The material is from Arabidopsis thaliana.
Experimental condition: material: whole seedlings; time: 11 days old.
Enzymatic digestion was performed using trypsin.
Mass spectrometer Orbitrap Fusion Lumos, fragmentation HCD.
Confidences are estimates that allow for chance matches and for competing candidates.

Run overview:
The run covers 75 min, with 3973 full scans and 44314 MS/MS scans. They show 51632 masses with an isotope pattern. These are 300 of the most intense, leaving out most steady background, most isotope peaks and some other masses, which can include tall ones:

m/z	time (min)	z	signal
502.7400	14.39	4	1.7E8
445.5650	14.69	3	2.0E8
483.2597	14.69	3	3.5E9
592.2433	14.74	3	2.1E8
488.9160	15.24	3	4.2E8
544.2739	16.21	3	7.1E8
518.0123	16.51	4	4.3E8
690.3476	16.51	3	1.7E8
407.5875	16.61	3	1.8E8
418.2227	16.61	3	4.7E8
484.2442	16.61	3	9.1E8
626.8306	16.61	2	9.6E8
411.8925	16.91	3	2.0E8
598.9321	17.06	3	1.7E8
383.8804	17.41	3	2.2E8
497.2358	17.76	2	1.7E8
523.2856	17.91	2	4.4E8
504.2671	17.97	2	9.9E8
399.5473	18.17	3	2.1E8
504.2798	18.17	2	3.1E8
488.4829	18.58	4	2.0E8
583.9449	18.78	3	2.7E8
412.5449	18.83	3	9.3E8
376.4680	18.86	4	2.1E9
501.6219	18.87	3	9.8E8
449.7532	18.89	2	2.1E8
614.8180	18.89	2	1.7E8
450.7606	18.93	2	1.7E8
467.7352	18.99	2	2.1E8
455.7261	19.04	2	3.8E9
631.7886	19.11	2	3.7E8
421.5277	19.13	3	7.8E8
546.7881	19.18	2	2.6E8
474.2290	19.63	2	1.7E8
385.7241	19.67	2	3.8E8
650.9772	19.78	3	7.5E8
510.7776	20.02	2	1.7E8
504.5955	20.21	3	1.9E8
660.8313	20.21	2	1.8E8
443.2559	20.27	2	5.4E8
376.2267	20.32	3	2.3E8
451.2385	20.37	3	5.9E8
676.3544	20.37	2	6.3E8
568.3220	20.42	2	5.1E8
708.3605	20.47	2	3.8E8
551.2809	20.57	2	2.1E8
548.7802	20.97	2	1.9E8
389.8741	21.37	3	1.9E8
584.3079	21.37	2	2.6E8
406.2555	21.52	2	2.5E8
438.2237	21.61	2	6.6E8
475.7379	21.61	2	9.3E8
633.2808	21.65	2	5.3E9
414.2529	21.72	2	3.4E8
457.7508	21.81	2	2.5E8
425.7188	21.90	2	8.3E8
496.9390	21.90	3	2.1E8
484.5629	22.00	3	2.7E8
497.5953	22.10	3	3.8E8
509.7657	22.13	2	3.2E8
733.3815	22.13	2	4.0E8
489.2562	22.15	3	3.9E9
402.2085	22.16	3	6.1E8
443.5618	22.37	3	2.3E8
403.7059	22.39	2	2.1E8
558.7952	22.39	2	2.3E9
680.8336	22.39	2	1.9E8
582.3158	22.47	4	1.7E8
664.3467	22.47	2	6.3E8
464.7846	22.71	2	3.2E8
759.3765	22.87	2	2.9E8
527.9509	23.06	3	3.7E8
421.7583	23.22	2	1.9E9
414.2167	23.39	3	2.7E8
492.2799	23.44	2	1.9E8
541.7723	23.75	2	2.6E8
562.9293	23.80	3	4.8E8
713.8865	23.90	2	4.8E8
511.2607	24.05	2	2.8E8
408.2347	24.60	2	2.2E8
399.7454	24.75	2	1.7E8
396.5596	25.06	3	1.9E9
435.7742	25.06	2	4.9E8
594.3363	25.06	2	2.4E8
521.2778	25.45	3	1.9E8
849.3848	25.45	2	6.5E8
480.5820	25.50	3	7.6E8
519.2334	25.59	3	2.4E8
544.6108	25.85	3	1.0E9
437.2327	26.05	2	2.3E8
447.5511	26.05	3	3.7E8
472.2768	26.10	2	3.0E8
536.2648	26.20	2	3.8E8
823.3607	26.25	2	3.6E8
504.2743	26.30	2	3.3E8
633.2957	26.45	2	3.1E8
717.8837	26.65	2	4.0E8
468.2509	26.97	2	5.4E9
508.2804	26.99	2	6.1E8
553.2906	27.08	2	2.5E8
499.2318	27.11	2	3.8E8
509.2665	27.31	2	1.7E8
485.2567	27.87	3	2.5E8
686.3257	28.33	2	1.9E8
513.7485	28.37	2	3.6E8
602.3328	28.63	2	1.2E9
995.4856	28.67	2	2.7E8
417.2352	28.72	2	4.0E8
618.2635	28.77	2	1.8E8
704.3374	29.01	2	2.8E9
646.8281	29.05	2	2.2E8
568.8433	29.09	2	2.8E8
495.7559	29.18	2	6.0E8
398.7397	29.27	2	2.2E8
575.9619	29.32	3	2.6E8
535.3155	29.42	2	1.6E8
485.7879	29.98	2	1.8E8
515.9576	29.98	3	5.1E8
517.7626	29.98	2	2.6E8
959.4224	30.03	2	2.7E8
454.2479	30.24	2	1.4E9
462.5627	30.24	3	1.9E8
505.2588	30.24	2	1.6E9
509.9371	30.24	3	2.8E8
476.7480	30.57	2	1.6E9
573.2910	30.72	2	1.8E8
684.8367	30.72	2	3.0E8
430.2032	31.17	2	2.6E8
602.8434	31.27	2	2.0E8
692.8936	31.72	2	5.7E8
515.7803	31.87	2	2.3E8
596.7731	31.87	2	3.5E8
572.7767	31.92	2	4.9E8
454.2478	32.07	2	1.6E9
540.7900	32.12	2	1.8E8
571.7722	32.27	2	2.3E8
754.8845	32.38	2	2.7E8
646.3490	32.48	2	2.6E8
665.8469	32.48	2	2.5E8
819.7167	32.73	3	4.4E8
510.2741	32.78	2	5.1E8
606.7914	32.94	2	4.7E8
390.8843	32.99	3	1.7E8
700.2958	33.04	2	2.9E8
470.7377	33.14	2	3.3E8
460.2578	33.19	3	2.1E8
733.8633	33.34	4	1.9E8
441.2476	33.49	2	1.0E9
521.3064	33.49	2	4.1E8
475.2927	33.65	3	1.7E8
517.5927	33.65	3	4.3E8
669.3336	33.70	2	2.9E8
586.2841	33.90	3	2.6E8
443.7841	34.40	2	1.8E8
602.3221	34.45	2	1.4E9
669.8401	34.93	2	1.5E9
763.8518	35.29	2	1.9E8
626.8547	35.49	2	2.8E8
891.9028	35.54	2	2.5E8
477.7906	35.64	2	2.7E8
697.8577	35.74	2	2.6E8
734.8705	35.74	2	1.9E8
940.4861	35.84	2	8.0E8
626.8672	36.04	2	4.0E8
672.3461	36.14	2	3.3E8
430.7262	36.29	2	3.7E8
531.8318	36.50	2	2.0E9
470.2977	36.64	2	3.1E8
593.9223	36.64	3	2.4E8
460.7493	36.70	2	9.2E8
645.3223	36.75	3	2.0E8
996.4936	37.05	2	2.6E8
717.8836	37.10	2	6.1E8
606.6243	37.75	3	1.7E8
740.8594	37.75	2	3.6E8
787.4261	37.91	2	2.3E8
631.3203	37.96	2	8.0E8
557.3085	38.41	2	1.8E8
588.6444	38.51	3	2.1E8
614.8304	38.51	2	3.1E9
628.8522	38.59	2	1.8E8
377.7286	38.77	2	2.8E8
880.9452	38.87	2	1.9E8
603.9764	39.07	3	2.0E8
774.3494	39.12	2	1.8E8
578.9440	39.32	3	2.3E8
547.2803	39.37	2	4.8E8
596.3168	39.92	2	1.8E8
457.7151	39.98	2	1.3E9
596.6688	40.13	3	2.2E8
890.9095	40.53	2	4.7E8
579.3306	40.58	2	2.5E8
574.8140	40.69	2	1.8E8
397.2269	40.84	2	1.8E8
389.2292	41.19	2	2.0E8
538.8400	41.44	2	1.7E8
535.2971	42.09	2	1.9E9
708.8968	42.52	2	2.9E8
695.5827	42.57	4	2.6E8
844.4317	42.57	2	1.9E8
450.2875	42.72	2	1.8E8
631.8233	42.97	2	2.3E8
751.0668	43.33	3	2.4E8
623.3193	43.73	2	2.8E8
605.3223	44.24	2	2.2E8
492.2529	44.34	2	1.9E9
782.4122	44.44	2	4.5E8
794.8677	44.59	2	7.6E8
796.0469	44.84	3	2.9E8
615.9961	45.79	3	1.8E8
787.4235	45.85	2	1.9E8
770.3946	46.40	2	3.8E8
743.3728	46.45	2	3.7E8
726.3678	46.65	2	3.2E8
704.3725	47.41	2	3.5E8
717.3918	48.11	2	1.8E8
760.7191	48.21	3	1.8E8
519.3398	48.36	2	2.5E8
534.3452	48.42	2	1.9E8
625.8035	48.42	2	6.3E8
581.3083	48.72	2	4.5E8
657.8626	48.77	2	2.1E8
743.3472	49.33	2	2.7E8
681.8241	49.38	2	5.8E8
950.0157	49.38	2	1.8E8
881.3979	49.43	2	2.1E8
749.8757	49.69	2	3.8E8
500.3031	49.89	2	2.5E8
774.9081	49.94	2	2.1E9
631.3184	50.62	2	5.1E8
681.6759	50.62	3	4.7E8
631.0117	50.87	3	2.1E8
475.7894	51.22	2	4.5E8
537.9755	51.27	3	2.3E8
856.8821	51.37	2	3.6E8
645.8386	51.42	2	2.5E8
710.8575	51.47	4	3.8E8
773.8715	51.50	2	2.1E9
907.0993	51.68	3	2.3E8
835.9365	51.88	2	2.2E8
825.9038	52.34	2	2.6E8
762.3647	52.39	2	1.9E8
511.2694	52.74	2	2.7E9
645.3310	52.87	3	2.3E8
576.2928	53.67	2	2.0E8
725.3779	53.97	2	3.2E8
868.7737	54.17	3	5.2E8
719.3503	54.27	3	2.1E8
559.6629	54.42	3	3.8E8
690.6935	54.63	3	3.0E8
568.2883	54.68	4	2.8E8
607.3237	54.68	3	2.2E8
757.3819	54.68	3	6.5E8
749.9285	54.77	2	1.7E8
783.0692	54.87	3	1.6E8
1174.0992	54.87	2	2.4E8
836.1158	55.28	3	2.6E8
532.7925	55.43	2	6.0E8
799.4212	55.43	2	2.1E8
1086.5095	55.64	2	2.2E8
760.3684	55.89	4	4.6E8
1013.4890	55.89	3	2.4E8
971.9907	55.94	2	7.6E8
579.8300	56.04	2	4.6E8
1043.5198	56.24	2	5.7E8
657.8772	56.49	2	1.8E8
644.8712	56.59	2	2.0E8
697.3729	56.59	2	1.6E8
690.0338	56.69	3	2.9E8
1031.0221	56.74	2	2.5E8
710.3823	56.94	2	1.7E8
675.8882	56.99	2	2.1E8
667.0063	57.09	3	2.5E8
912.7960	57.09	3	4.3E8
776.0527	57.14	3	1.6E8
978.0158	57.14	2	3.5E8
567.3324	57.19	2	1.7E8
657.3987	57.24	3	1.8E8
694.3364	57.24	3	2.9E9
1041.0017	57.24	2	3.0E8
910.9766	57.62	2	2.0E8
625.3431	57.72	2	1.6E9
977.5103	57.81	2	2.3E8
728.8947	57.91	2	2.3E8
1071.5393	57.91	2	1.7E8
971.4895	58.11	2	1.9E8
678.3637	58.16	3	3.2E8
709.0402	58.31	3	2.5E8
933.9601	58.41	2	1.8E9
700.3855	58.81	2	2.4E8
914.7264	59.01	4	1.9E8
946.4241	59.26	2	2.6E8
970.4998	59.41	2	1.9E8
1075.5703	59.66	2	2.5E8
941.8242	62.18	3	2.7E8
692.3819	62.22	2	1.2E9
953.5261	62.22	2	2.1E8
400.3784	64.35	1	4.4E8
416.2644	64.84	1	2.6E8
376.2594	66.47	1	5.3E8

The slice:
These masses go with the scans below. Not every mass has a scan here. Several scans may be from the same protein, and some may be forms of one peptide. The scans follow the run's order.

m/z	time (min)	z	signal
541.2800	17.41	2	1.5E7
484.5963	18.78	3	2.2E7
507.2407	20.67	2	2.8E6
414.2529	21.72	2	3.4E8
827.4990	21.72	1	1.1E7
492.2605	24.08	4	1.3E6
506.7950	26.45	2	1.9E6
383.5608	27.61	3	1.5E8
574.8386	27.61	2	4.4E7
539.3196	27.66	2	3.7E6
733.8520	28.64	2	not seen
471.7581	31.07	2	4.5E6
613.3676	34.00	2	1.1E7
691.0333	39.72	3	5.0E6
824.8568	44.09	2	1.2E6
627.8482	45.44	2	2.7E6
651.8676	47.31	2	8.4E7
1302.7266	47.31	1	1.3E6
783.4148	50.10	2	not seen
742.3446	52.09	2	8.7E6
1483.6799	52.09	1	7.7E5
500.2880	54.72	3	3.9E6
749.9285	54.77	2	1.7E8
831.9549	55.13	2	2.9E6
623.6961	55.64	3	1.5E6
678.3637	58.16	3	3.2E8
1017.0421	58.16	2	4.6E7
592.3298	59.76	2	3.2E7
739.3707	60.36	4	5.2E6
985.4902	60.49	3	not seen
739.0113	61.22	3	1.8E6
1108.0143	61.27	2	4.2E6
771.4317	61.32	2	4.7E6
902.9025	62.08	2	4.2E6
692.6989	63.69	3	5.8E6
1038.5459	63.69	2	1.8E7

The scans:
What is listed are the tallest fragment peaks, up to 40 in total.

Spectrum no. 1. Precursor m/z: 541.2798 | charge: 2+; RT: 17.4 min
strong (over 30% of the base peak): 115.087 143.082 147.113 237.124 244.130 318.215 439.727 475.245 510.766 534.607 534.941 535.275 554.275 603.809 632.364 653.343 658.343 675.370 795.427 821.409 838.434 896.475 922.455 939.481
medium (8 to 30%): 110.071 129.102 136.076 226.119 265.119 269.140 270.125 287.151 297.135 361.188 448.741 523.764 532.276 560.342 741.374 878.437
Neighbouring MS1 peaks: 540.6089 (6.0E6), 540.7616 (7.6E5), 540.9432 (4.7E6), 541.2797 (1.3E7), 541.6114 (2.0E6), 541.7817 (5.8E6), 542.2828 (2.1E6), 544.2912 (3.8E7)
Candidate peptides:
1) AATYDEIK[Carbamyl]K	highly likely
Peak identities: 147.113 [y1+], 318.215 [y2+], 560.342 [y4+], 675.370 [y5+], 838.434 [y6+], 939.481 [y7+], 143.082 [b2+], 244.130 [b3+], 129.102 [y1-H2O+], 658.343 [y5-NH3+], 821.409 [y6-NH3+], 922.455 [y7-NH3+], 226.119 [b3-H2O+], 115.087 [a2+], 532.276 [prec-H2O++], 136.076 [imm(Y)]

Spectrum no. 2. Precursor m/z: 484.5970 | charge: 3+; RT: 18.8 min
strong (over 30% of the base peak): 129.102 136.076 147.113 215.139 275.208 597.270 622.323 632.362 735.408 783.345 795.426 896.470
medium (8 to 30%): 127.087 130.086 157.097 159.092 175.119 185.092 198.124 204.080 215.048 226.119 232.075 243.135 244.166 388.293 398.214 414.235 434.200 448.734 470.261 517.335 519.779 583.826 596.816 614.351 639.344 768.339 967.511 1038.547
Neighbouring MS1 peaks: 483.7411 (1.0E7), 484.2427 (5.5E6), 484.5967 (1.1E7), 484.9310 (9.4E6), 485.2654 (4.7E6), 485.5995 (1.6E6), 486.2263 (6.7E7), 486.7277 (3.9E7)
Candidate peptides:
1) [Carbamyl]-LEKAATYDEIKK	highly likely
Peak identities: 147.113 [y1+], 275.208 [y2+], 388.293 [y3+], 517.335 [y4+], 632.362 [y5+], 795.426 [y6+], 398.214 [y6++], 896.470 [y7+], 967.511 [y8+], 1038.547 [y9+], 519.779 [y9++], 583.826 [y10++], 157.097 [b1+], 414.235 [b3+], 130.086 [y1-NH3+], 614.351 [y5-H2O+], 639.344 [b6-H2O+], 129.102 [a1+], 215.139 [int. EI-CO], 243.135 [int. EI], 136.076 [imm(Y)]

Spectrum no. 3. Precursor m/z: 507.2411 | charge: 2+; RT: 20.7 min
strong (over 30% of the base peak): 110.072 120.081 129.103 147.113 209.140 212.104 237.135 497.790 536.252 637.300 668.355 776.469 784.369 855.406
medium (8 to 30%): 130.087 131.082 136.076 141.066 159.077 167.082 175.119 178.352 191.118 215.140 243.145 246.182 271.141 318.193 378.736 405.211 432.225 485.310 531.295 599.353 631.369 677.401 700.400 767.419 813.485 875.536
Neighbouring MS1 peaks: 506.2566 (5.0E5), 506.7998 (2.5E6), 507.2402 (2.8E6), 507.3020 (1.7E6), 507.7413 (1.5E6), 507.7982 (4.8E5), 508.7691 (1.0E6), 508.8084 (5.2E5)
Candidate peptides:
1) GTAFTMTER	almost certain
Peak identities: 175.119 [y1+], 405.211 [y3+], 536.252 [y4+], 637.300 [y5+], 784.369 [y6+], 855.406 [y7+], 159.077 [b2+], 141.066 [b2-H2O+], 212.104 [b3-H2O+], 131.082 [a2+], 120.081 [imm(F)]
Looks chimeric with: HVVFGQVVK, 2+, precursor 506.80. Ions: 147.113 [y1+], 237.135 [b2+], 246.182 [y2+], 668.355 [b6+], 677.401 [y6+], 767.419 [b7+], 776.469 [y7+], 875.536 [y8+]

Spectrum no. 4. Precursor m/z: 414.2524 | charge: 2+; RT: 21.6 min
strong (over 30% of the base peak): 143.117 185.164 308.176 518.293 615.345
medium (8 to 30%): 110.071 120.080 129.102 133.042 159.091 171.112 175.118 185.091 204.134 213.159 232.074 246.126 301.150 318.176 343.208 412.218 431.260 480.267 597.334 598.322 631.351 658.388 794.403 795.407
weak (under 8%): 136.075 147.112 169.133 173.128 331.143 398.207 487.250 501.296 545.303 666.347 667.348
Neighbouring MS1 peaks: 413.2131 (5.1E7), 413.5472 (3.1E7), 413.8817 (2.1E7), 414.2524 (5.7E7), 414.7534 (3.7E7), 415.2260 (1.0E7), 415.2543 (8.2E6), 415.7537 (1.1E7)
Candidate peptides:
1) VLPSLNGK	almost certain
Peak identities: 147.112 [y1+], 204.134 [y2+], 318.176 [y3+], 431.260 [y4+], 518.293 [y5+], 615.345 [y6+], 308.176 [y6++], 213.159 [b2+], 129.102 [y1-H2O+], 301.150 [y3-NH3+], 597.334 [y6-H2O+], 598.322 [y6-NH3+], 185.164 [a2+], 185.091 [int. PS], 412.218 [int. PSLN]

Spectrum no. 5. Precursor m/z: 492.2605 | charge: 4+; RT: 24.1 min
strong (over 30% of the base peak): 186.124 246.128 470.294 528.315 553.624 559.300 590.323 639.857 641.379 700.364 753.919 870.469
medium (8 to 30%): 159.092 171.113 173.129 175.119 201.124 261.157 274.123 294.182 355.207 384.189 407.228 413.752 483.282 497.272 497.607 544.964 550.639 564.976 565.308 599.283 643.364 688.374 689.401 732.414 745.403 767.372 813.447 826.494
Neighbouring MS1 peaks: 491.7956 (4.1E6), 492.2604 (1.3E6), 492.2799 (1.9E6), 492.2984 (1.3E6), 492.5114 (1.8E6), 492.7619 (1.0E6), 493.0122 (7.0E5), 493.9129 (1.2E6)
Candidate peptides:
1) C[Carbamidomethyl]IWGK[Carbamyl]VTRPHGNSGVVR	less likely
Peak identities: 175.119 [y1+], 688.374 [y7+], 590.323 [y11++], 639.857 [y12++], 753.919 [y14++], 564.976 [y15+++], 274.123 [b2+], 745.403 [y14-NH3++], 246.128 [a2+], 159.092 [imm(W)], 565.308 [y15+++ M+1]

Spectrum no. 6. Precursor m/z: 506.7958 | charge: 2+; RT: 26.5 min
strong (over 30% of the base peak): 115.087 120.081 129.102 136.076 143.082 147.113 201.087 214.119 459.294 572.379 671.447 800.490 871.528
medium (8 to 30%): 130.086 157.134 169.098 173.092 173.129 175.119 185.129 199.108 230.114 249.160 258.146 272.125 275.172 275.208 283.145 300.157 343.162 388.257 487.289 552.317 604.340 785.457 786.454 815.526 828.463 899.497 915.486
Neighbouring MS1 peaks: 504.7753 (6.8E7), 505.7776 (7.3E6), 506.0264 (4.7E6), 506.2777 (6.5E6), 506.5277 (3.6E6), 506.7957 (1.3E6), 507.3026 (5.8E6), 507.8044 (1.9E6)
Candidate peptides:
1) LAYIYK[Carbamyl]AK	more likely than not
Peak identities: 147.113 [y1+], 552.317 [y4+], 828.463 [y6+], 899.497 [y7+], 185.129 [b2+], 129.102 [y1-H2O+], 130.086 [y1-NH3+], 157.134 [a2+], 136.076 [imm(Y)]

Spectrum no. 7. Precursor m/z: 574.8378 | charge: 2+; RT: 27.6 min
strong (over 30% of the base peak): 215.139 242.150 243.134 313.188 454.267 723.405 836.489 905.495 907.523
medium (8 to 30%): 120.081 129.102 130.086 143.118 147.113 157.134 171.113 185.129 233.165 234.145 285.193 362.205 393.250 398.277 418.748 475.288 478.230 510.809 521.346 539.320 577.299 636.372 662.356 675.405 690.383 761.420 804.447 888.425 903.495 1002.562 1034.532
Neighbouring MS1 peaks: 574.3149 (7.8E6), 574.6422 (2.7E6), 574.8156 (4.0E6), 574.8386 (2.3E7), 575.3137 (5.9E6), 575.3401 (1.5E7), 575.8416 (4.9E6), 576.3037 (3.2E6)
Candidate peptides:
1) AGIALSDKFVK	almost certain
Peak identities: 147.113 [y1+], 393.250 [y3+], 521.346 [y4+], 636.372 [y5+], 723.405 [y6+], 362.205 [y6++], 836.489 [y7+], 418.748 [y7++], 907.523 [y8+], 454.267 [y8++], 510.809 [y9++], 539.320 [y10++], 242.150 [b3+], 313.188 [b4+], 903.495 [b9+], 1002.562 [b10+], 129.102 [y1-H2O+], 130.086 [y1-NH3+], 285.193 [a4+], 143.118 [int. GI-CO], 157.134 [int. IA-CO], 171.113 [int. GI], 185.129 [int. IA], 478.230 [int. SDKF], 120.081 [imm(F)]
Looks chimeric with: LETESLLQSK, 2+, precursor 574.32. Ions: 234.145 [y2+], 243.134 [b2+], 475.288 [y4+], 675.405 [y6+], 804.447 [y7+], 905.495 [y8+], 1034.532 [y9+]

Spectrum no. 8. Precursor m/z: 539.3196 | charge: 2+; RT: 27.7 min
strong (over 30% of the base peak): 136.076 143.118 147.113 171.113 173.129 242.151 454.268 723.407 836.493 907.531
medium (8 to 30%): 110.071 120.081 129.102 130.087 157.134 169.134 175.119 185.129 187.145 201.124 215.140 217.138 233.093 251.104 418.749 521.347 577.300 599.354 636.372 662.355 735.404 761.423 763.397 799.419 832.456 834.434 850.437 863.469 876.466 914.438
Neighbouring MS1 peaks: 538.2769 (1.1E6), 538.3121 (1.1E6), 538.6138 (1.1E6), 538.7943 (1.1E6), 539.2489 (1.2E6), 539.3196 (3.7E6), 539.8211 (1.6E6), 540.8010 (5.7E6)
Against scan 7, this peptide measures about 71.04 Da lighter. Recurring here: that scan's y1+, y4+, y5+, y6+, y7+, y7++, y8+ and y8++. Shifted by that mass: that scan's b3+ to 171.113 (b2+ here), b4+ to 242.151 (b3+ here), b9+ to 832.456 (b8+ here).
Candidate peptides:
1) GIALSDKFVK	almost certain
Peak identities: 147.113 [y1+], 521.347 [y4+], 636.372 [y5+], 723.407 [y6+], 836.493 [y7+], 418.749 [y7++], 907.531 [y8+], 454.268 [y8++], 171.113 [b2+], 242.151 [b3+], 832.456 [b8+], 129.102 [y1-H2O+], 130.087 [y1-NH3+], 143.118 [a2+], 157.134 [int. IA-CO], 173.129 [int. LS-CO], 185.129 [int. IA], 201.124 [int. LS], 120.081 [imm(F)]

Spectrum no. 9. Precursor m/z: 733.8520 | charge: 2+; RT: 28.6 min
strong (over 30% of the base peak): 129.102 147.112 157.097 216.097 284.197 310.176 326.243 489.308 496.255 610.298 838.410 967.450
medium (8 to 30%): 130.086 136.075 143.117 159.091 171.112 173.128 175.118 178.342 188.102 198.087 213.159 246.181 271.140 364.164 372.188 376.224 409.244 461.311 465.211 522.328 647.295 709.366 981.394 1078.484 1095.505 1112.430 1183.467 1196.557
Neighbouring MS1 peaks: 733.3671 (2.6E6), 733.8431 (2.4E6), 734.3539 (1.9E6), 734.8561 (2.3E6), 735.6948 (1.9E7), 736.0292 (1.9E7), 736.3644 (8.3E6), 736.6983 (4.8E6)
Candidate peptides:
1) GVNTQEEVNWYK	almost certain
Peak identities: 147.112 [y1+], 310.176 [y2+], 496.255 [y3+], 610.298 [y4+], 709.366 [y5+], 838.410 [y6+], 967.450 [y7+], 1095.505 [y8+], 1196.557 [y9+], 157.097 [b2+], 271.140 [b3+], 372.188 [b4+], 130.086 [y1-NH3+], 1078.484 [y8-NH3+], 647.295 [y10-NH3++], 129.102 [a2+], 188.102 [int. NT-CO], 198.087 [int. NT-H2O], 216.097 [int. NT], 136.075 [imm(Y)], 159.091 [imm(W)]

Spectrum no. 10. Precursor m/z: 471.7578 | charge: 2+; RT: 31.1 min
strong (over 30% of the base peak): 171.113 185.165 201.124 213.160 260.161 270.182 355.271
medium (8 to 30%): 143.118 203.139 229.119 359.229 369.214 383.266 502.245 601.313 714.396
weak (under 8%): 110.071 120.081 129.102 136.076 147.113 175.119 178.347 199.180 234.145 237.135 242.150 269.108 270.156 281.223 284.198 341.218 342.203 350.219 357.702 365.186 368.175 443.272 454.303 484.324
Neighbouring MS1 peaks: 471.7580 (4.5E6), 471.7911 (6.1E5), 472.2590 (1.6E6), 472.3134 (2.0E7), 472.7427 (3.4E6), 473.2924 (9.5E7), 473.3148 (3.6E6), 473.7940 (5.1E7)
Candidate peptides:
1) DLIVHMSK	highly likely
Peak identities: 147.113 [y1+], 234.145 [y2+], 365.186 [y3+], 502.245 [y4+], 601.313 [y5+], 714.396 [y6+], 357.702 [y6++], 229.119 [b2+], 342.203 [b3+], 129.102 [y1-H2O+], 201.124 [a2+], 110.071 [imm(H)]

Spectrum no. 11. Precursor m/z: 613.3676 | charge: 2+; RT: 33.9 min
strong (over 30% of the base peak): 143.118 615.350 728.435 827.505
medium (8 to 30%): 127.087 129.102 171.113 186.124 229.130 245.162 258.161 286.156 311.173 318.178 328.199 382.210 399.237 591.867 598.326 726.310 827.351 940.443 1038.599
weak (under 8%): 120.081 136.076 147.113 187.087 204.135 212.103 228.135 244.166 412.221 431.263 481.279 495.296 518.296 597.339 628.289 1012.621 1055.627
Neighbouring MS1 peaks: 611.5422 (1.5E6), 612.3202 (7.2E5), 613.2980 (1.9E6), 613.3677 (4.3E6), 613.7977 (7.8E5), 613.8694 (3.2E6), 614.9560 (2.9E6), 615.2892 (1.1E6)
Candidate peptides: unknown

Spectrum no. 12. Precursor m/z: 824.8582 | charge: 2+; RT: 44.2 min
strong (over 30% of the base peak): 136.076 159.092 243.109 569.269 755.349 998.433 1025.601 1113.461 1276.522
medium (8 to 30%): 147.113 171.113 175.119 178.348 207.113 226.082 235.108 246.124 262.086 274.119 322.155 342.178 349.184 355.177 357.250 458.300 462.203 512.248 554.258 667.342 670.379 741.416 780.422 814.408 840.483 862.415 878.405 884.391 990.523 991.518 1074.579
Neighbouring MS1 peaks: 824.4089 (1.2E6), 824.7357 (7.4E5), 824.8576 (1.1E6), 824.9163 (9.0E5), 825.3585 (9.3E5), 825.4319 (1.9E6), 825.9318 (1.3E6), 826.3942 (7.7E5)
Candidate peptides:
1) VSWYDNEWGYSSR	almost certain
Peak identities: 175.119 [y1+], 349.184 [y3+], 512.248 [y4+], 569.269 [y5+], 755.349 [y6+], 884.391 [y7+], 998.433 [y8+], 1113.461 [y9+], 1276.522 [y10+], 355.177 [b3-H2O+], 246.124 [int. SW-CO], 274.119 [int. SW], 136.076 [imm(Y)], 159.092 [imm(W)]

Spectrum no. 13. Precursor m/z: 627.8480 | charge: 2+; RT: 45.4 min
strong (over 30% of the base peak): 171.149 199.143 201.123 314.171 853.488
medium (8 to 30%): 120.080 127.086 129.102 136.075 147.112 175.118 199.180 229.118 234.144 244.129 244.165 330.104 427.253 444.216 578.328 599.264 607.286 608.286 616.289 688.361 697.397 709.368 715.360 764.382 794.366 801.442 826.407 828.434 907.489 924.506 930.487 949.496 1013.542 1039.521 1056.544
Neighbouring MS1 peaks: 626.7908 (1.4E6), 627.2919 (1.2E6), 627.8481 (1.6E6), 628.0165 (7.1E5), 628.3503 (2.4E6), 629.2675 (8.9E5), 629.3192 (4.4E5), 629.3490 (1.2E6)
Candidate peptides:
1) VVDLIVHMSK[Carbamyl]A	highly likely
Peak identities: 616.289 [y5+], 715.360 [y6+], 828.434 [y7+], 1056.544 [y9+], 199.143 [b2+], 314.171 [b3+], 427.253 [b4+], 907.489 [b8+], 244.129 [y2-NH3+], 599.264 [y5-NH3+], 924.506 [y8-NH3+], 1039.521 [y9-NH3+], 171.149 [a2+]

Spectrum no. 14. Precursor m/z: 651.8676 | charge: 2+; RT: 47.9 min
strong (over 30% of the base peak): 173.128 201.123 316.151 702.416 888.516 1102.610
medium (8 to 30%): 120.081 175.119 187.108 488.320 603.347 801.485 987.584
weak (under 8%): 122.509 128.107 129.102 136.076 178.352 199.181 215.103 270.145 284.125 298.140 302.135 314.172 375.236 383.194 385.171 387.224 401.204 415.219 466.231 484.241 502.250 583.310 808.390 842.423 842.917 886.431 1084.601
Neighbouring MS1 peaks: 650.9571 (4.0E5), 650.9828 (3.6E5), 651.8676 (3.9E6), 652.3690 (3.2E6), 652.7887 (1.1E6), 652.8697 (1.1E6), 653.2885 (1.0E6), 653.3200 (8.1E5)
Candidate peptides:
1) TVDVSVVDLTVR	almost certain
Peak identities: 175.119 [y1+], 375.236 [y3+], 488.320 [y4+], 603.347 [y5+], 702.416 [y6+], 801.485 [y7+], 888.516 [y8+], 987.584 [y9+], 1102.610 [y10+], 201.123 [b2+], 316.151 [b3+], 415.219 [b4+], 502.250 [b5+], 1084.601 [y10-H2O+], 298.140 [b3-H2O+], 484.241 [b5-H2O+], 583.310 [b6-H2O+], 173.128 [a2+], 387.224 [a4+], 187.108 [int. VS], 215.103 [int. VD], 284.125 [int. DVS-H2O], 302.135 [int. DVS], 314.172 [int. VDV], 401.204 [int. VDVS]

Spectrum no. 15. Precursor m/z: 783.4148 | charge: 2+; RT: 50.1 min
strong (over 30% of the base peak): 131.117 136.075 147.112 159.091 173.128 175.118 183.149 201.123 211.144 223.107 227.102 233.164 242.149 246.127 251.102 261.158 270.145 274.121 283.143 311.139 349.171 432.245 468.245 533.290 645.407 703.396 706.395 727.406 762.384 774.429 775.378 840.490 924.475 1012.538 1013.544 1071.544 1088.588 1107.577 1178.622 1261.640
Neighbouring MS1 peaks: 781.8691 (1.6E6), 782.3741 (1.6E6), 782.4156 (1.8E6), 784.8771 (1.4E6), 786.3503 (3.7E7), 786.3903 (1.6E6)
Candidate peptides:
1) SSIFDAK[Carbamyl]AGIALSDK	less likely
Peak identities: 147.112 [y1+], 349.171 [y3+], 533.290 [y5+], 703.396 [y7+], 774.429 [y8+], 1261.640 [y12-NH3+], 270.145 [b3-H2O+], 242.149 [int. AGI]

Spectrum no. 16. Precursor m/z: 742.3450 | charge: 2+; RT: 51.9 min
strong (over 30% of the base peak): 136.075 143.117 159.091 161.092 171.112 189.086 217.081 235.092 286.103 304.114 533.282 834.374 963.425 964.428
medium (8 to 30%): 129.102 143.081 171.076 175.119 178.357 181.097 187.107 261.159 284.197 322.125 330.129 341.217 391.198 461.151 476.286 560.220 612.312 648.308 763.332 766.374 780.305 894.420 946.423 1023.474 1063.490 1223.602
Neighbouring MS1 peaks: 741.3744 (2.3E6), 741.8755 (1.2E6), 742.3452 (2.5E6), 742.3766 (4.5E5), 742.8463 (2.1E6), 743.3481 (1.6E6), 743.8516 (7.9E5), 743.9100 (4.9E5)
Candidate peptides:
1) GILGYTEDDVVSTD	almost certain
Peak identities: 235.092 [y2+], 322.125 [y3+], 171.112 [b2+], 284.197 [b3+], 341.217 [b4+], 964.428 [b9+], 1063.490 [b10+], 217.081 [y2-H2O+], 304.114 [y3-H2O+], 143.117 [a2+], 330.129 [int. DDV], 461.151 [int. TEDD], 136.075 [imm(Y)]

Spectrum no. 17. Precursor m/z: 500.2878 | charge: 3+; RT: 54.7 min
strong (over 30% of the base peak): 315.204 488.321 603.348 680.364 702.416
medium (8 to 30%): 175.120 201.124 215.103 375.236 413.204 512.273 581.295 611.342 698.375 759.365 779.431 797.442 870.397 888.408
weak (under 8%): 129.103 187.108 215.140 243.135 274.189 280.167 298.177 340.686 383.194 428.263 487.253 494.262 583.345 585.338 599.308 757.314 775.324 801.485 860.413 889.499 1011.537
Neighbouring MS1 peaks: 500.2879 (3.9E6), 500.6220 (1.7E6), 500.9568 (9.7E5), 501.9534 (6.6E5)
Relative to scan 14, this peptide measures about 196.12 Da heavier. Recurring here: that scan's y1+, y3+, y4+, y5+, y6+ and y7+. Moved by the same mass: that scan's b3+ to 512.273 (b5+ here), b4+ to 611.342 (b6+ here), b5+ to 698.375 (b7+ here).
Candidate peptides:
1) VPTVDVSVVDLTVR	highly likely
Peak identities: 175.120 [y1+], 274.189 [y2+], 375.236 [y3+], 488.321 [y4+], 603.348 [y5+], 702.416 [y6+], 801.485 [y7+], 298.177 [b3+], 512.273 [b5+], 611.342 [b6+], 698.375 [b7+], 797.442 [b8+], 1011.537 [b10+], 585.338 [y5-H2O+], 280.167 [b3-H2O+], 494.262 [b5-H2O+], 680.364 [b7-H2O+], 779.431 [b8-H2O+], 583.345 [a6+], 187.108 [int. VS], 201.124 [int. TV], 215.103 [int. VD], 215.140 [int. LT], 413.204 [int. PTVD], 599.308 [int. PTVDVS]

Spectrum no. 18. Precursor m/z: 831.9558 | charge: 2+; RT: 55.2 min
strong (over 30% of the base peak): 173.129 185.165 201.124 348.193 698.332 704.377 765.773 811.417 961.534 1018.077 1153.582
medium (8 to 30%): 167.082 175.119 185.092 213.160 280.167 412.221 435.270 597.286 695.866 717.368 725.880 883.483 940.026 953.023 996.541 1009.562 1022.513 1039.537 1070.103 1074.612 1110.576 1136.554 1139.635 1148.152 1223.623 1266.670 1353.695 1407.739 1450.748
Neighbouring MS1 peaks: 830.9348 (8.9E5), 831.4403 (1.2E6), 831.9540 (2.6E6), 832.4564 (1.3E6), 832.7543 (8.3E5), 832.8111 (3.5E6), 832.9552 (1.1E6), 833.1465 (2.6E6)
Against scan 4, this peptide measures about 835.41 Da heavier. Recurring here: scan 4's b2+. Shifted by that mass: that scan's y2+ to 1039.537 (y9+ here), y3+ to 1153.582 (y10+ here), y4+ to 1266.670 (y11+ here), y5+ to 1353.695 (y12+ here), y6+ to 1450.748 (y13+ here).
Candidate peptides:
1) VLPSLNGK[Carbamyl]LTGMSFR	highly likely
Peak identities: 175.119 [y1+], 597.286 [y5+], 698.332 [y6+], 811.417 [y7+], 1039.537 [y9+], 1153.582 [y10+], 1266.670 [y11+], 1353.695 [y12+], 1450.748 [y13+], 725.880 [y13++], 213.160 [b2+], 1022.513 [y9-NH3+], 1136.554 [y10-NH3+], 717.368 [y13-NH3++], 185.165 [a2+], 412.221 [int. PSLN]

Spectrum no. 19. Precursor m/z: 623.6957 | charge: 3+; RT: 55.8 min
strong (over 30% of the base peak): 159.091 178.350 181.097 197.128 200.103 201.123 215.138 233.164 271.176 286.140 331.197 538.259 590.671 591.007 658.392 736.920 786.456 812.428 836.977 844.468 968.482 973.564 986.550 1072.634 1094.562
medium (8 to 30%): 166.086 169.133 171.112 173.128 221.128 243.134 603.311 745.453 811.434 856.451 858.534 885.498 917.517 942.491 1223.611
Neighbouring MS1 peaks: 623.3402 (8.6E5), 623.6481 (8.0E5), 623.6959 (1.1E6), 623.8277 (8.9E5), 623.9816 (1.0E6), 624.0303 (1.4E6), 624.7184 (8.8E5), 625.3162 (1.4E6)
Compared with scan 17, this peptide measures about 370.22 Da heavier. Shifted by that mass: that scan's y3+ to 745.453 (y6+ here), y4+ to 858.534 (y7+ here), y5+ to 973.564 (y8+ here), y6+ to 1072.634 (y9+ here).
Candidate peptides:
1) VPTVDVSVVDLTVRLEK	almost certain
Peak identities: 745.453 [y6+], 858.534 [y7+], 973.564 [y8+], 1072.634 [y9+], 736.920 [y13++], 786.456 [y14++], 836.977 [y15++], 885.498 [y16++], 590.671 [y16+++], 197.128 [b2+], 169.133 [a2+], 591.007 [y16+++ M+1]

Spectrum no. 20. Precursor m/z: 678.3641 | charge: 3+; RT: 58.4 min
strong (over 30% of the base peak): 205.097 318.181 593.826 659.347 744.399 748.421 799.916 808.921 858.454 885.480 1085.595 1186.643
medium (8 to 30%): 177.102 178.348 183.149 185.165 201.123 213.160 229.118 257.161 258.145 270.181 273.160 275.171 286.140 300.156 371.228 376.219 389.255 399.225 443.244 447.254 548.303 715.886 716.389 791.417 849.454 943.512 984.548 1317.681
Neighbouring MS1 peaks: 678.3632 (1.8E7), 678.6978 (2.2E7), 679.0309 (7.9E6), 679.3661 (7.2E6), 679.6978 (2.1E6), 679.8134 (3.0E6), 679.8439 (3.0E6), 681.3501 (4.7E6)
Candidate peptides:
1) FGIVEGLMTTVHSITATQK	almost certain
Peak identities: 275.171 [y2+], 376.219 [y3+], 447.254 [y4+], 548.303 [y5+], 748.421 [y7+], 885.480 [y8+], 443.244 [y8++], 984.548 [y9+], 1085.595 [y10+], 1186.643 [y11+], 593.826 [y11++], 1317.681 [y12+], 659.347 [y12++], 715.886 [y13++], 744.399 [y14++], 808.921 [y15++], 858.454 [y16++], 943.512 [y18++], 205.097 [b2+], 318.181 [b3+], 257.161 [y2-H2O+], 258.145 [y2-NH3+], 799.916 [y15-H2O++], 849.454 [y16-H2O++], 177.102 [a2+], 185.165 [int. IV-CO], 201.123 [int. TV], 213.160 [int. IV], 229.118 [int. VE], 270.181 [int. GIV], 286.140 [int. VEG], 300.156 [int. EGL], 399.225 [int. GIVE], 716.389 [y13++ M+1]

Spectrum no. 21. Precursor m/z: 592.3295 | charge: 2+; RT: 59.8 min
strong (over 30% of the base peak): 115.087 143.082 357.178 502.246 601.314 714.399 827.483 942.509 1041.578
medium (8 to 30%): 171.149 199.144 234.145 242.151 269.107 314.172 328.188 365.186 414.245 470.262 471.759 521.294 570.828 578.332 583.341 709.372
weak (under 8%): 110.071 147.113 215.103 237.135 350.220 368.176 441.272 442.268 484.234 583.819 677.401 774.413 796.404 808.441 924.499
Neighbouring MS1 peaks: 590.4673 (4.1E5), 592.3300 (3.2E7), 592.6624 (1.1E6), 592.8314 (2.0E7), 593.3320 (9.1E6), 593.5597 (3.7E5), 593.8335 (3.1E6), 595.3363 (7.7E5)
Against scan 10, this peptide measures about 241.14 Da heavier. The peaks in common include that scan's y1+, y2+, y3+, y4+, y5+ and y6+. Shifted by that mass: scan 10's b2+ to 470.262 (b4+ here), b3+ to 583.341 (b5+ here).
Candidate peptides:
1) [Carbamyl]-VVDLIVHMSK	highly likely
Peak identities: 147.113 [y1+], 234.145 [y2+], 365.186 [y3+], 502.246 [y4+], 601.314 [y5+], 714.399 [y6+], 827.483 [y7+], 414.245 [y7++], 942.509 [y8+], 471.759 [y8++], 1041.578 [y9+], 521.294 [y9++], 143.082 [b1+], 242.151 [b2+], 357.178 [b3+], 470.262 [b4+], 583.341 [b5+], 484.234 [y4-H2O+], 924.499 [y8-H2O+], 115.087 [a1+], 442.268 [a4+], 583.819 [prec-NH3++], 215.103 [int. VD], 237.135 [int. VH], 269.107 [int. HM], 328.188 [int. VDL], 350.220 [int. IVH], 368.176 [int. VHM], 441.272 [int. VDLI], 110.071 [imm(H)]

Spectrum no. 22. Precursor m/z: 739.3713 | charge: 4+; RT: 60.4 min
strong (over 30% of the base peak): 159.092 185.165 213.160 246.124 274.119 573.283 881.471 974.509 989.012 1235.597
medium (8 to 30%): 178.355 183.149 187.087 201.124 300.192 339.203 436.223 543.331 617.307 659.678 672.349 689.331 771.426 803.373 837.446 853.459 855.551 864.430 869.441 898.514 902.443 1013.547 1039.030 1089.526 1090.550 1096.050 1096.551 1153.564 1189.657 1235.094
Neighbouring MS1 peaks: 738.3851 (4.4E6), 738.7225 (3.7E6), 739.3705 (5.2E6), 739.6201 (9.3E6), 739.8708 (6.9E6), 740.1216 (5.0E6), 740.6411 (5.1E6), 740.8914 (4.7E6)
Candidate peptides:
1) LVSWYDNEWGYSSRVVDLIVHMSKA	almost certain
Peak identities: 436.223 [y4+], 573.283 [y5+], 672.349 [y6+], 898.514 [y8+], 1013.547 [y9+], 771.426 [y14++], 881.471 [y16++], 974.509 [y17++], 1039.030 [y18++], 1096.050 [y19++], 1153.564 [y20++], 1235.094 [y21++], 213.160 [b2+], 300.192 [b3+], 201.124 [y2-NH3+], 185.165 [a2+], 246.124 [int. SW-CO], 274.119 [int. SW], 159.092 [imm(W)], 1096.551 [y19++ M+1], 1235.597 [y21++ M+1]

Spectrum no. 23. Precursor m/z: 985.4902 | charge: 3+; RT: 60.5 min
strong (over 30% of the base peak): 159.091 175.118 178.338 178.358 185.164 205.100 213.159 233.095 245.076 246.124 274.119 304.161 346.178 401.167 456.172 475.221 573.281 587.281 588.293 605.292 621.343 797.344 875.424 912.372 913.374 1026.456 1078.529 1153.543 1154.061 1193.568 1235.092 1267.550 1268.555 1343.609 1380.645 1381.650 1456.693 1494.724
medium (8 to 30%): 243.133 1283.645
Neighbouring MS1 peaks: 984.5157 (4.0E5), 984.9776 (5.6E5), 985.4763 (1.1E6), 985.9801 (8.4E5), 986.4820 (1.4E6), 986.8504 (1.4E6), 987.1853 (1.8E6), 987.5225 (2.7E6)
Same neutral mass as scan 22, in a different charge state and at about the same time. The peaks in common include that scan's b2+, y5+, y20++ and y21++.
Candidate peptides:
1) LVSWYDNEWGYSSRVVDLIVHMSKA	about even
Peak identities: 573.281 [y5+], 1153.543 [y20++], 1235.092 [y21++], 213.159 [b2+], 185.164 [a2+], 159.091 [imm(W)]
Looks chimeric with: TMLELLNQLDGFSSDER, 2+, precursor 984.47. Ions: 175.118 [y1+], 233.095 [b2+], 304.161 [y2+], 346.178 [b3+], 475.221 [b4+], 797.344 [y7+], 912.372 [y8+], 1267.550 [y11+], 1380.645 [y12+]

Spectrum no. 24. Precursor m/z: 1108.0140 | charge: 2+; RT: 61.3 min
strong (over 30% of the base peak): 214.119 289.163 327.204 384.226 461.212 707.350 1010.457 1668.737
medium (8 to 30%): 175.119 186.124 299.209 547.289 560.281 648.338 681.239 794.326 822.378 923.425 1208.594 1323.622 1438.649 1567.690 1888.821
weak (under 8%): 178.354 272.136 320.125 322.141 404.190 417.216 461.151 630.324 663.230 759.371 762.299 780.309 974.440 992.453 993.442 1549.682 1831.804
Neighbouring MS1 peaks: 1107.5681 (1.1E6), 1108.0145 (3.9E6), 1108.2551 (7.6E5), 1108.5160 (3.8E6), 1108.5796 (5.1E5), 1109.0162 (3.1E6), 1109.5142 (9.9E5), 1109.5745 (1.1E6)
Candidate peptides:
1) [Carbamyl]-GILGYTEDDVVSTDFVGDNR	highly likely
Peak identities: 175.119 [y1+], 289.163 [y2+], 404.190 [y3+], 461.212 [y4+], 560.281 [y5+], 707.350 [y6+], 822.378 [y7+], 923.425 [y8+], 1010.457 [y9+], 1208.594 [y11+], 1323.622 [y12+], 1438.649 [y13+], 1567.690 [y14+], 1668.737 [y15+], 1831.804 [y16+], 1888.821 [y17+], 214.119 [b2+], 327.204 [b3+], 384.226 [b4+], 547.289 [b5+], 648.338 [b6+], 272.136 [y2-NH3+], 992.453 [y9-H2O+], 1549.682 [y14-H2O+], 630.324 [b6-H2O+], 759.371 [b7-H2O+], 186.124 [a2+], 299.209 [a3+], 322.141 [int. GYT], 461.151 [int. TEDD]

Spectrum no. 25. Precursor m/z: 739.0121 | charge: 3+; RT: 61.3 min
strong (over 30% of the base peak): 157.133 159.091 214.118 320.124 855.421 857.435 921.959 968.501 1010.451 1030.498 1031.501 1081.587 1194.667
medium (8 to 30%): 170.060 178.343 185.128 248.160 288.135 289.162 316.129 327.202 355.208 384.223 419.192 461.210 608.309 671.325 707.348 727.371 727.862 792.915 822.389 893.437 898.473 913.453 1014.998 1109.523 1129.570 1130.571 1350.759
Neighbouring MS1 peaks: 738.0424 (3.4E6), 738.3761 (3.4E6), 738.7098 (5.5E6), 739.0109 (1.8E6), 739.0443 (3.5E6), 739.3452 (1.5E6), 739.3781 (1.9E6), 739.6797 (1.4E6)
Candidate peptides:
1) [Carbamyl]-GILGYTEDDVVSTDFVGDNR	about even
Peak identities: 289.162 [y2+], 461.210 [y4+], 707.348 [y6+], 1010.451 [y9+], 1109.523 [y10+], 214.118 [b2+], 327.202 [b3+], 384.223 [b4+]

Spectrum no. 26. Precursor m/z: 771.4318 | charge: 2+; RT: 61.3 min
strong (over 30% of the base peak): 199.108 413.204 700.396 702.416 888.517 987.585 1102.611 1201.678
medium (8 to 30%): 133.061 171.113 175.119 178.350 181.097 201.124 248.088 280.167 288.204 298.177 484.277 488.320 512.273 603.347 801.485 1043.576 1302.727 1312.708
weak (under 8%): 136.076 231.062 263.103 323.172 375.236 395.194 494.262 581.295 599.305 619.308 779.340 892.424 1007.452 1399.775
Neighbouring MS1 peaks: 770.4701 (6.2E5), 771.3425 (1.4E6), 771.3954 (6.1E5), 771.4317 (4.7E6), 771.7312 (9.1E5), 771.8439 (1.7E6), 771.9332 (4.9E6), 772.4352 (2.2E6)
Against scan 17, this peptide measures about 43.01 Da heavier. Shared peaks include that scan's y1+, y3+, y4+, y5+, y6+ and y7+.
Candidate peptides:
1) [Carbamyl]-VPTVDVSVVDLTVR	highly likely
Peak identities: 175.119 [y1+], 375.236 [y3+], 488.320 [y4+], 603.347 [y5+], 702.416 [y6+], 801.485 [y7+], 888.517 [y8+], 987.585 [y9+], 1102.611 [y10+], 1201.678 [y11+], 1302.727 [y12+], 1399.775 [y13+], 700.396 [y13++], 323.172 [b3-H2O+], 171.113 [int. PT-CO], 181.097 [int. PT-H2O], 199.108 [int. PT], 201.124 [int. TV], 280.167 [int. PTV-H2O], 298.177 [int. PTV], 413.204 [int. PTVD], 512.273 [int. PTVDV], 599.305 [int. PTVDVS]

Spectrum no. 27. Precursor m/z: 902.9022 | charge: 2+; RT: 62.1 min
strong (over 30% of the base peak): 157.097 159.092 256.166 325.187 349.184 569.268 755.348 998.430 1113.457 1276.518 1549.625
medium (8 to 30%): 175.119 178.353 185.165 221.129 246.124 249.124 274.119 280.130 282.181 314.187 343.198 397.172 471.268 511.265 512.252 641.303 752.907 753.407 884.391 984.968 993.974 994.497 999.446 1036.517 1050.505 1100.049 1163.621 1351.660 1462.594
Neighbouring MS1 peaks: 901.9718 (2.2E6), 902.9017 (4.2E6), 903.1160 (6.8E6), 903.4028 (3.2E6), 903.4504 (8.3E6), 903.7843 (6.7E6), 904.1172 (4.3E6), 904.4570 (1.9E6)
Against scan 12, the neutral mass is about 156.09 Da heavier. Shared peaks include scan 12's y3+, y4+, y5+, y6+, y7+, y8+, y9+ and y10+.
Candidate peptides:
1) [Carbamyl]-LVSWYDNEWGYSSR	highly likely
Peak identities: 175.119 [y1+], 349.184 [y3+], 512.252 [y4+], 569.268 [y5+], 755.348 [y6+], 884.391 [y7+], 998.430 [y8+], 1113.457 [y9+], 1276.518 [y10+], 1462.594 [y11+], 1549.625 [y12+], 157.097 [b1+], 256.166 [b2+], 343.198 [b3+], 325.187 [b3-H2O+], 511.265 [b4-H2O+], 246.124 [int. SW-CO], 274.119 [int. SW], 159.092 [imm(W)]

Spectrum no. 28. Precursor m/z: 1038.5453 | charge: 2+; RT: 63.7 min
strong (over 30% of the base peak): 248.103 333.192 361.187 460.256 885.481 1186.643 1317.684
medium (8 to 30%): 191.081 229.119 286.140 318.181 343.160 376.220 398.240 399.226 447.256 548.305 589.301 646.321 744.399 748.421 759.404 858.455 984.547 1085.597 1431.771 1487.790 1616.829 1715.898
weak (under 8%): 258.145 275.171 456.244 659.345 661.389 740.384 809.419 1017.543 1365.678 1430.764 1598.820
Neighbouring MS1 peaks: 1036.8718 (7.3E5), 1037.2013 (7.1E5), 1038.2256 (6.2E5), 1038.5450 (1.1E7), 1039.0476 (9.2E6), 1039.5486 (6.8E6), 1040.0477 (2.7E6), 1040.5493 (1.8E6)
Against scan 20, this peptide measures about 43.01 Da heavier. Shared peaks include scan 20's y8+, y9+, y10+, y11+, y12+, y12++, y14++ and y16++. Moved by the same mass: scan 20's b2+ to 248.103, b3+ to 361.187.
Candidate peptides:
1) [Carbamyl]-FGIVEGLMTTVHSITATQK	highly likely
Peak identities: 275.171 [y2+], 376.220 [y3+], 447.256 [y4+], 548.305 [y5+], 661.389 [y6+], 748.421 [y7+], 885.481 [y8+], 984.547 [y9+], 1085.597 [y10+], 1186.643 [y11+], 1317.684 [y12+], 659.345 [y12++], 1430.764 [y13+], 1487.790 [y14+], 744.399 [y14++], 1616.829 [y15+], 1715.898 [y16+], 858.455 [y16++], 191.081 [b1+], 248.103 [b2+], 361.187 [b3+], 460.256 [b4+], 589.301 [b5+], 646.321 [b6+], 759.404 [b7+], 258.145 [y2-NH3+], 1598.820 [y15-H2O+], 333.192 [a3+], 229.119 [int. VE], 286.140 [int. VEG], 399.226 [int. GIVE], 1431.771 [y13+ M+1]

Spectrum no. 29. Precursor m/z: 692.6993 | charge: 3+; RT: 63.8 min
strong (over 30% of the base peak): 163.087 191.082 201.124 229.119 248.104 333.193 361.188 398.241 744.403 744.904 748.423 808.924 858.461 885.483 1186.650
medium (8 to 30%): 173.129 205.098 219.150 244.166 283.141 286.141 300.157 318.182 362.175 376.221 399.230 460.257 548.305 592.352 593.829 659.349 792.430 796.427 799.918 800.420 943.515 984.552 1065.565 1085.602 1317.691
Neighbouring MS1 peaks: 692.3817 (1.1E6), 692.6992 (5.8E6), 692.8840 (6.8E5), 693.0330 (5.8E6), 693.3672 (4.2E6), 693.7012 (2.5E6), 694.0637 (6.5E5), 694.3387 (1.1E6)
The same neutral mass as scan 28, in a different charge state and at about the same time. The peaks in common include scan 28's y8+, y9+, y10+, y11+, y12+, y12++, y14++ and y16++.
Candidate peptides:
1) [Carbamyl]-FGIVEGLMTTVHSITATQK	highly likely
Peak identities: 376.221 [y3+], 548.305 [y5+], 748.423 [y7+], 885.483 [y8+], 984.552 [y9+], 1085.602 [y10+], 1186.650 [y11+], 593.829 [y11++], 1317.691 [y12+], 659.349 [y12++], 744.403 [y14++], 808.924 [y15++], 858.461 [y16++], 943.515 [y18++], 191.082 [b1+], 248.104 [b2+], 361.188 [b3+], 460.257 [b4+], 799.918 [y15-H2O++], 163.087 [a1+], 333.193 [a3+], 173.129 [int. TV-CO], 201.124 [int. TV], 229.119 [int. VE], 286.141 [int. VEG], 300.157 [int. EGL], 744.904 [y14++ M+1], 800.420 [y15-H2O++ M+1]

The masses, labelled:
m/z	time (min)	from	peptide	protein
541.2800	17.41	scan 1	AATYDEIK[Carbamyl]K	GAPC2 (or a close relative)
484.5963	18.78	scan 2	[Carbamyl]-LEKAATYDEIKK	GAPC2 (or a close relative)
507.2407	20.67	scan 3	GTAFTMTER	NAD-ME1
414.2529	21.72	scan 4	VLPSLNGK	GAPC2
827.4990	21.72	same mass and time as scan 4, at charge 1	VLPSLNGK	GAPC2
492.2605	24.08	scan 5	C[Carbamidomethyl]IWGK[Carbamyl]VTRPHGNSGVVR (only a guess)	RPL35AB (or a close relative), if the peptide is right
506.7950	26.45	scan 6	LAYIYK[Carbamyl]AK (uncertain)	RPL35AB (or a close relative), if the peptide is right
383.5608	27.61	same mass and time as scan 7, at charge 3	AGIALSDKFVK	GAPC2 (or a close relative)
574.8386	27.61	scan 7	AGIALSDKFVK	GAPC2 (or a close relative)
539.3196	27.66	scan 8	GIALSDKFVK	GAPC2 (or a close relative)
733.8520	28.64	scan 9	GVNTQEEVNWYK	RPL35AB (or a close relative)
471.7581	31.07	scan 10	DLIVHMSK	GAPC2 (or a close relative)
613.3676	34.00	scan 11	no label	-
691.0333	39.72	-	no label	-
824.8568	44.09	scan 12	VSWYDNEWGYSSR	GAPC2 (or a close relative)
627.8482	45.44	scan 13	VVDLIVHMSK[Carbamyl]A	GAPC2 (or a close relative)
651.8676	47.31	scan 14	TVDVSVVDLTVR	GAPC2 (or a close relative)
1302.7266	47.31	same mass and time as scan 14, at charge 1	TVDVSVVDLTVR	GAPC2 (or a close relative)
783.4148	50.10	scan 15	SSIFDAK[Carbamyl]AGIALSDK (only a guess)	GAPC2 (or a close relative), if the peptide is right
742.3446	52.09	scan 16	GILGYTEDDVVSTD	GAPC2 (or a close relative)
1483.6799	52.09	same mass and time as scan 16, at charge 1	GILGYTEDDVVSTD	GAPC2 (or a close relative)
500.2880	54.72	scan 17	VPTVDVSVVDLTVR	GAPC2 (or a close relative)
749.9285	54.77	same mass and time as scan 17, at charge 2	VPTVDVSVVDLTVR	GAPC2 (or a close relative)
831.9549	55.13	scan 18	VLPSLNGK[Carbamyl]LTGMSFR	GAPC2
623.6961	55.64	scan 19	VPTVDVSVVDLTVRLEK	GAPC2 (or a close relative)
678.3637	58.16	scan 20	FGIVEGLMTTVHSITATQK	GAPC2 (or a close relative)
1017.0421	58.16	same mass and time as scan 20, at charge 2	FGIVEGLMTTVHSITATQK	GAPC2 (or a close relative)
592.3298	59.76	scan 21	[Carbamyl]-VVDLIVHMSK	GAPC2 (or a close relative)
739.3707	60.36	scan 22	LVSWYDNEWGYSSRVVDLIVHMSKA	GAPC2 (or a close relative)
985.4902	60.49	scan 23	LVSWYDNEWGYSSRVVDLIVHMSKA (uncertain)	GAPC2 (or a close relative), if the peptide is right
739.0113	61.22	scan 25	[Carbamyl]-GILGYTEDDVVSTDFVGDNR (only a guess)	GAPC2 (or a close relative), if the peptide is right
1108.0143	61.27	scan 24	[Carbamyl]-GILGYTEDDVVSTDFVGDNR	GAPC2 (or a close relative)
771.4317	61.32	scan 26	[Carbamyl]-VPTVDVSVVDLTVR	GAPC2 (or a close relative)
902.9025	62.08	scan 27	[Carbamyl]-LVSWYDNEWGYSSR	GAPC2 (or a close relative)
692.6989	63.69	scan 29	[Carbamyl]-FGIVEGLMTTVHSITATQK	GAPC2 (or a close relative)
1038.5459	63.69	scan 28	[Carbamyl]-FGIVEGLMTTVHSITATQK	GAPC2 (or a close relative)

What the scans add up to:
- Scans 1, 2, 4, 7, 8, 10, 12, 13, 14, 16, 17, 18, 19, 20, 21, 22, 24, 26, 27, 28 and 29: 18 peptides of Glyceraldehyde-3-phosphate dehydrogenase GAPC2, cytosolic (GAPC2, Q9FX54). These scans cover residues 172-190, 224-264, 276-295 and 303-338 of its 338 residues. 16 of the peptides could also come from a close relative. Scans 15, 23 and 25 may belong here too.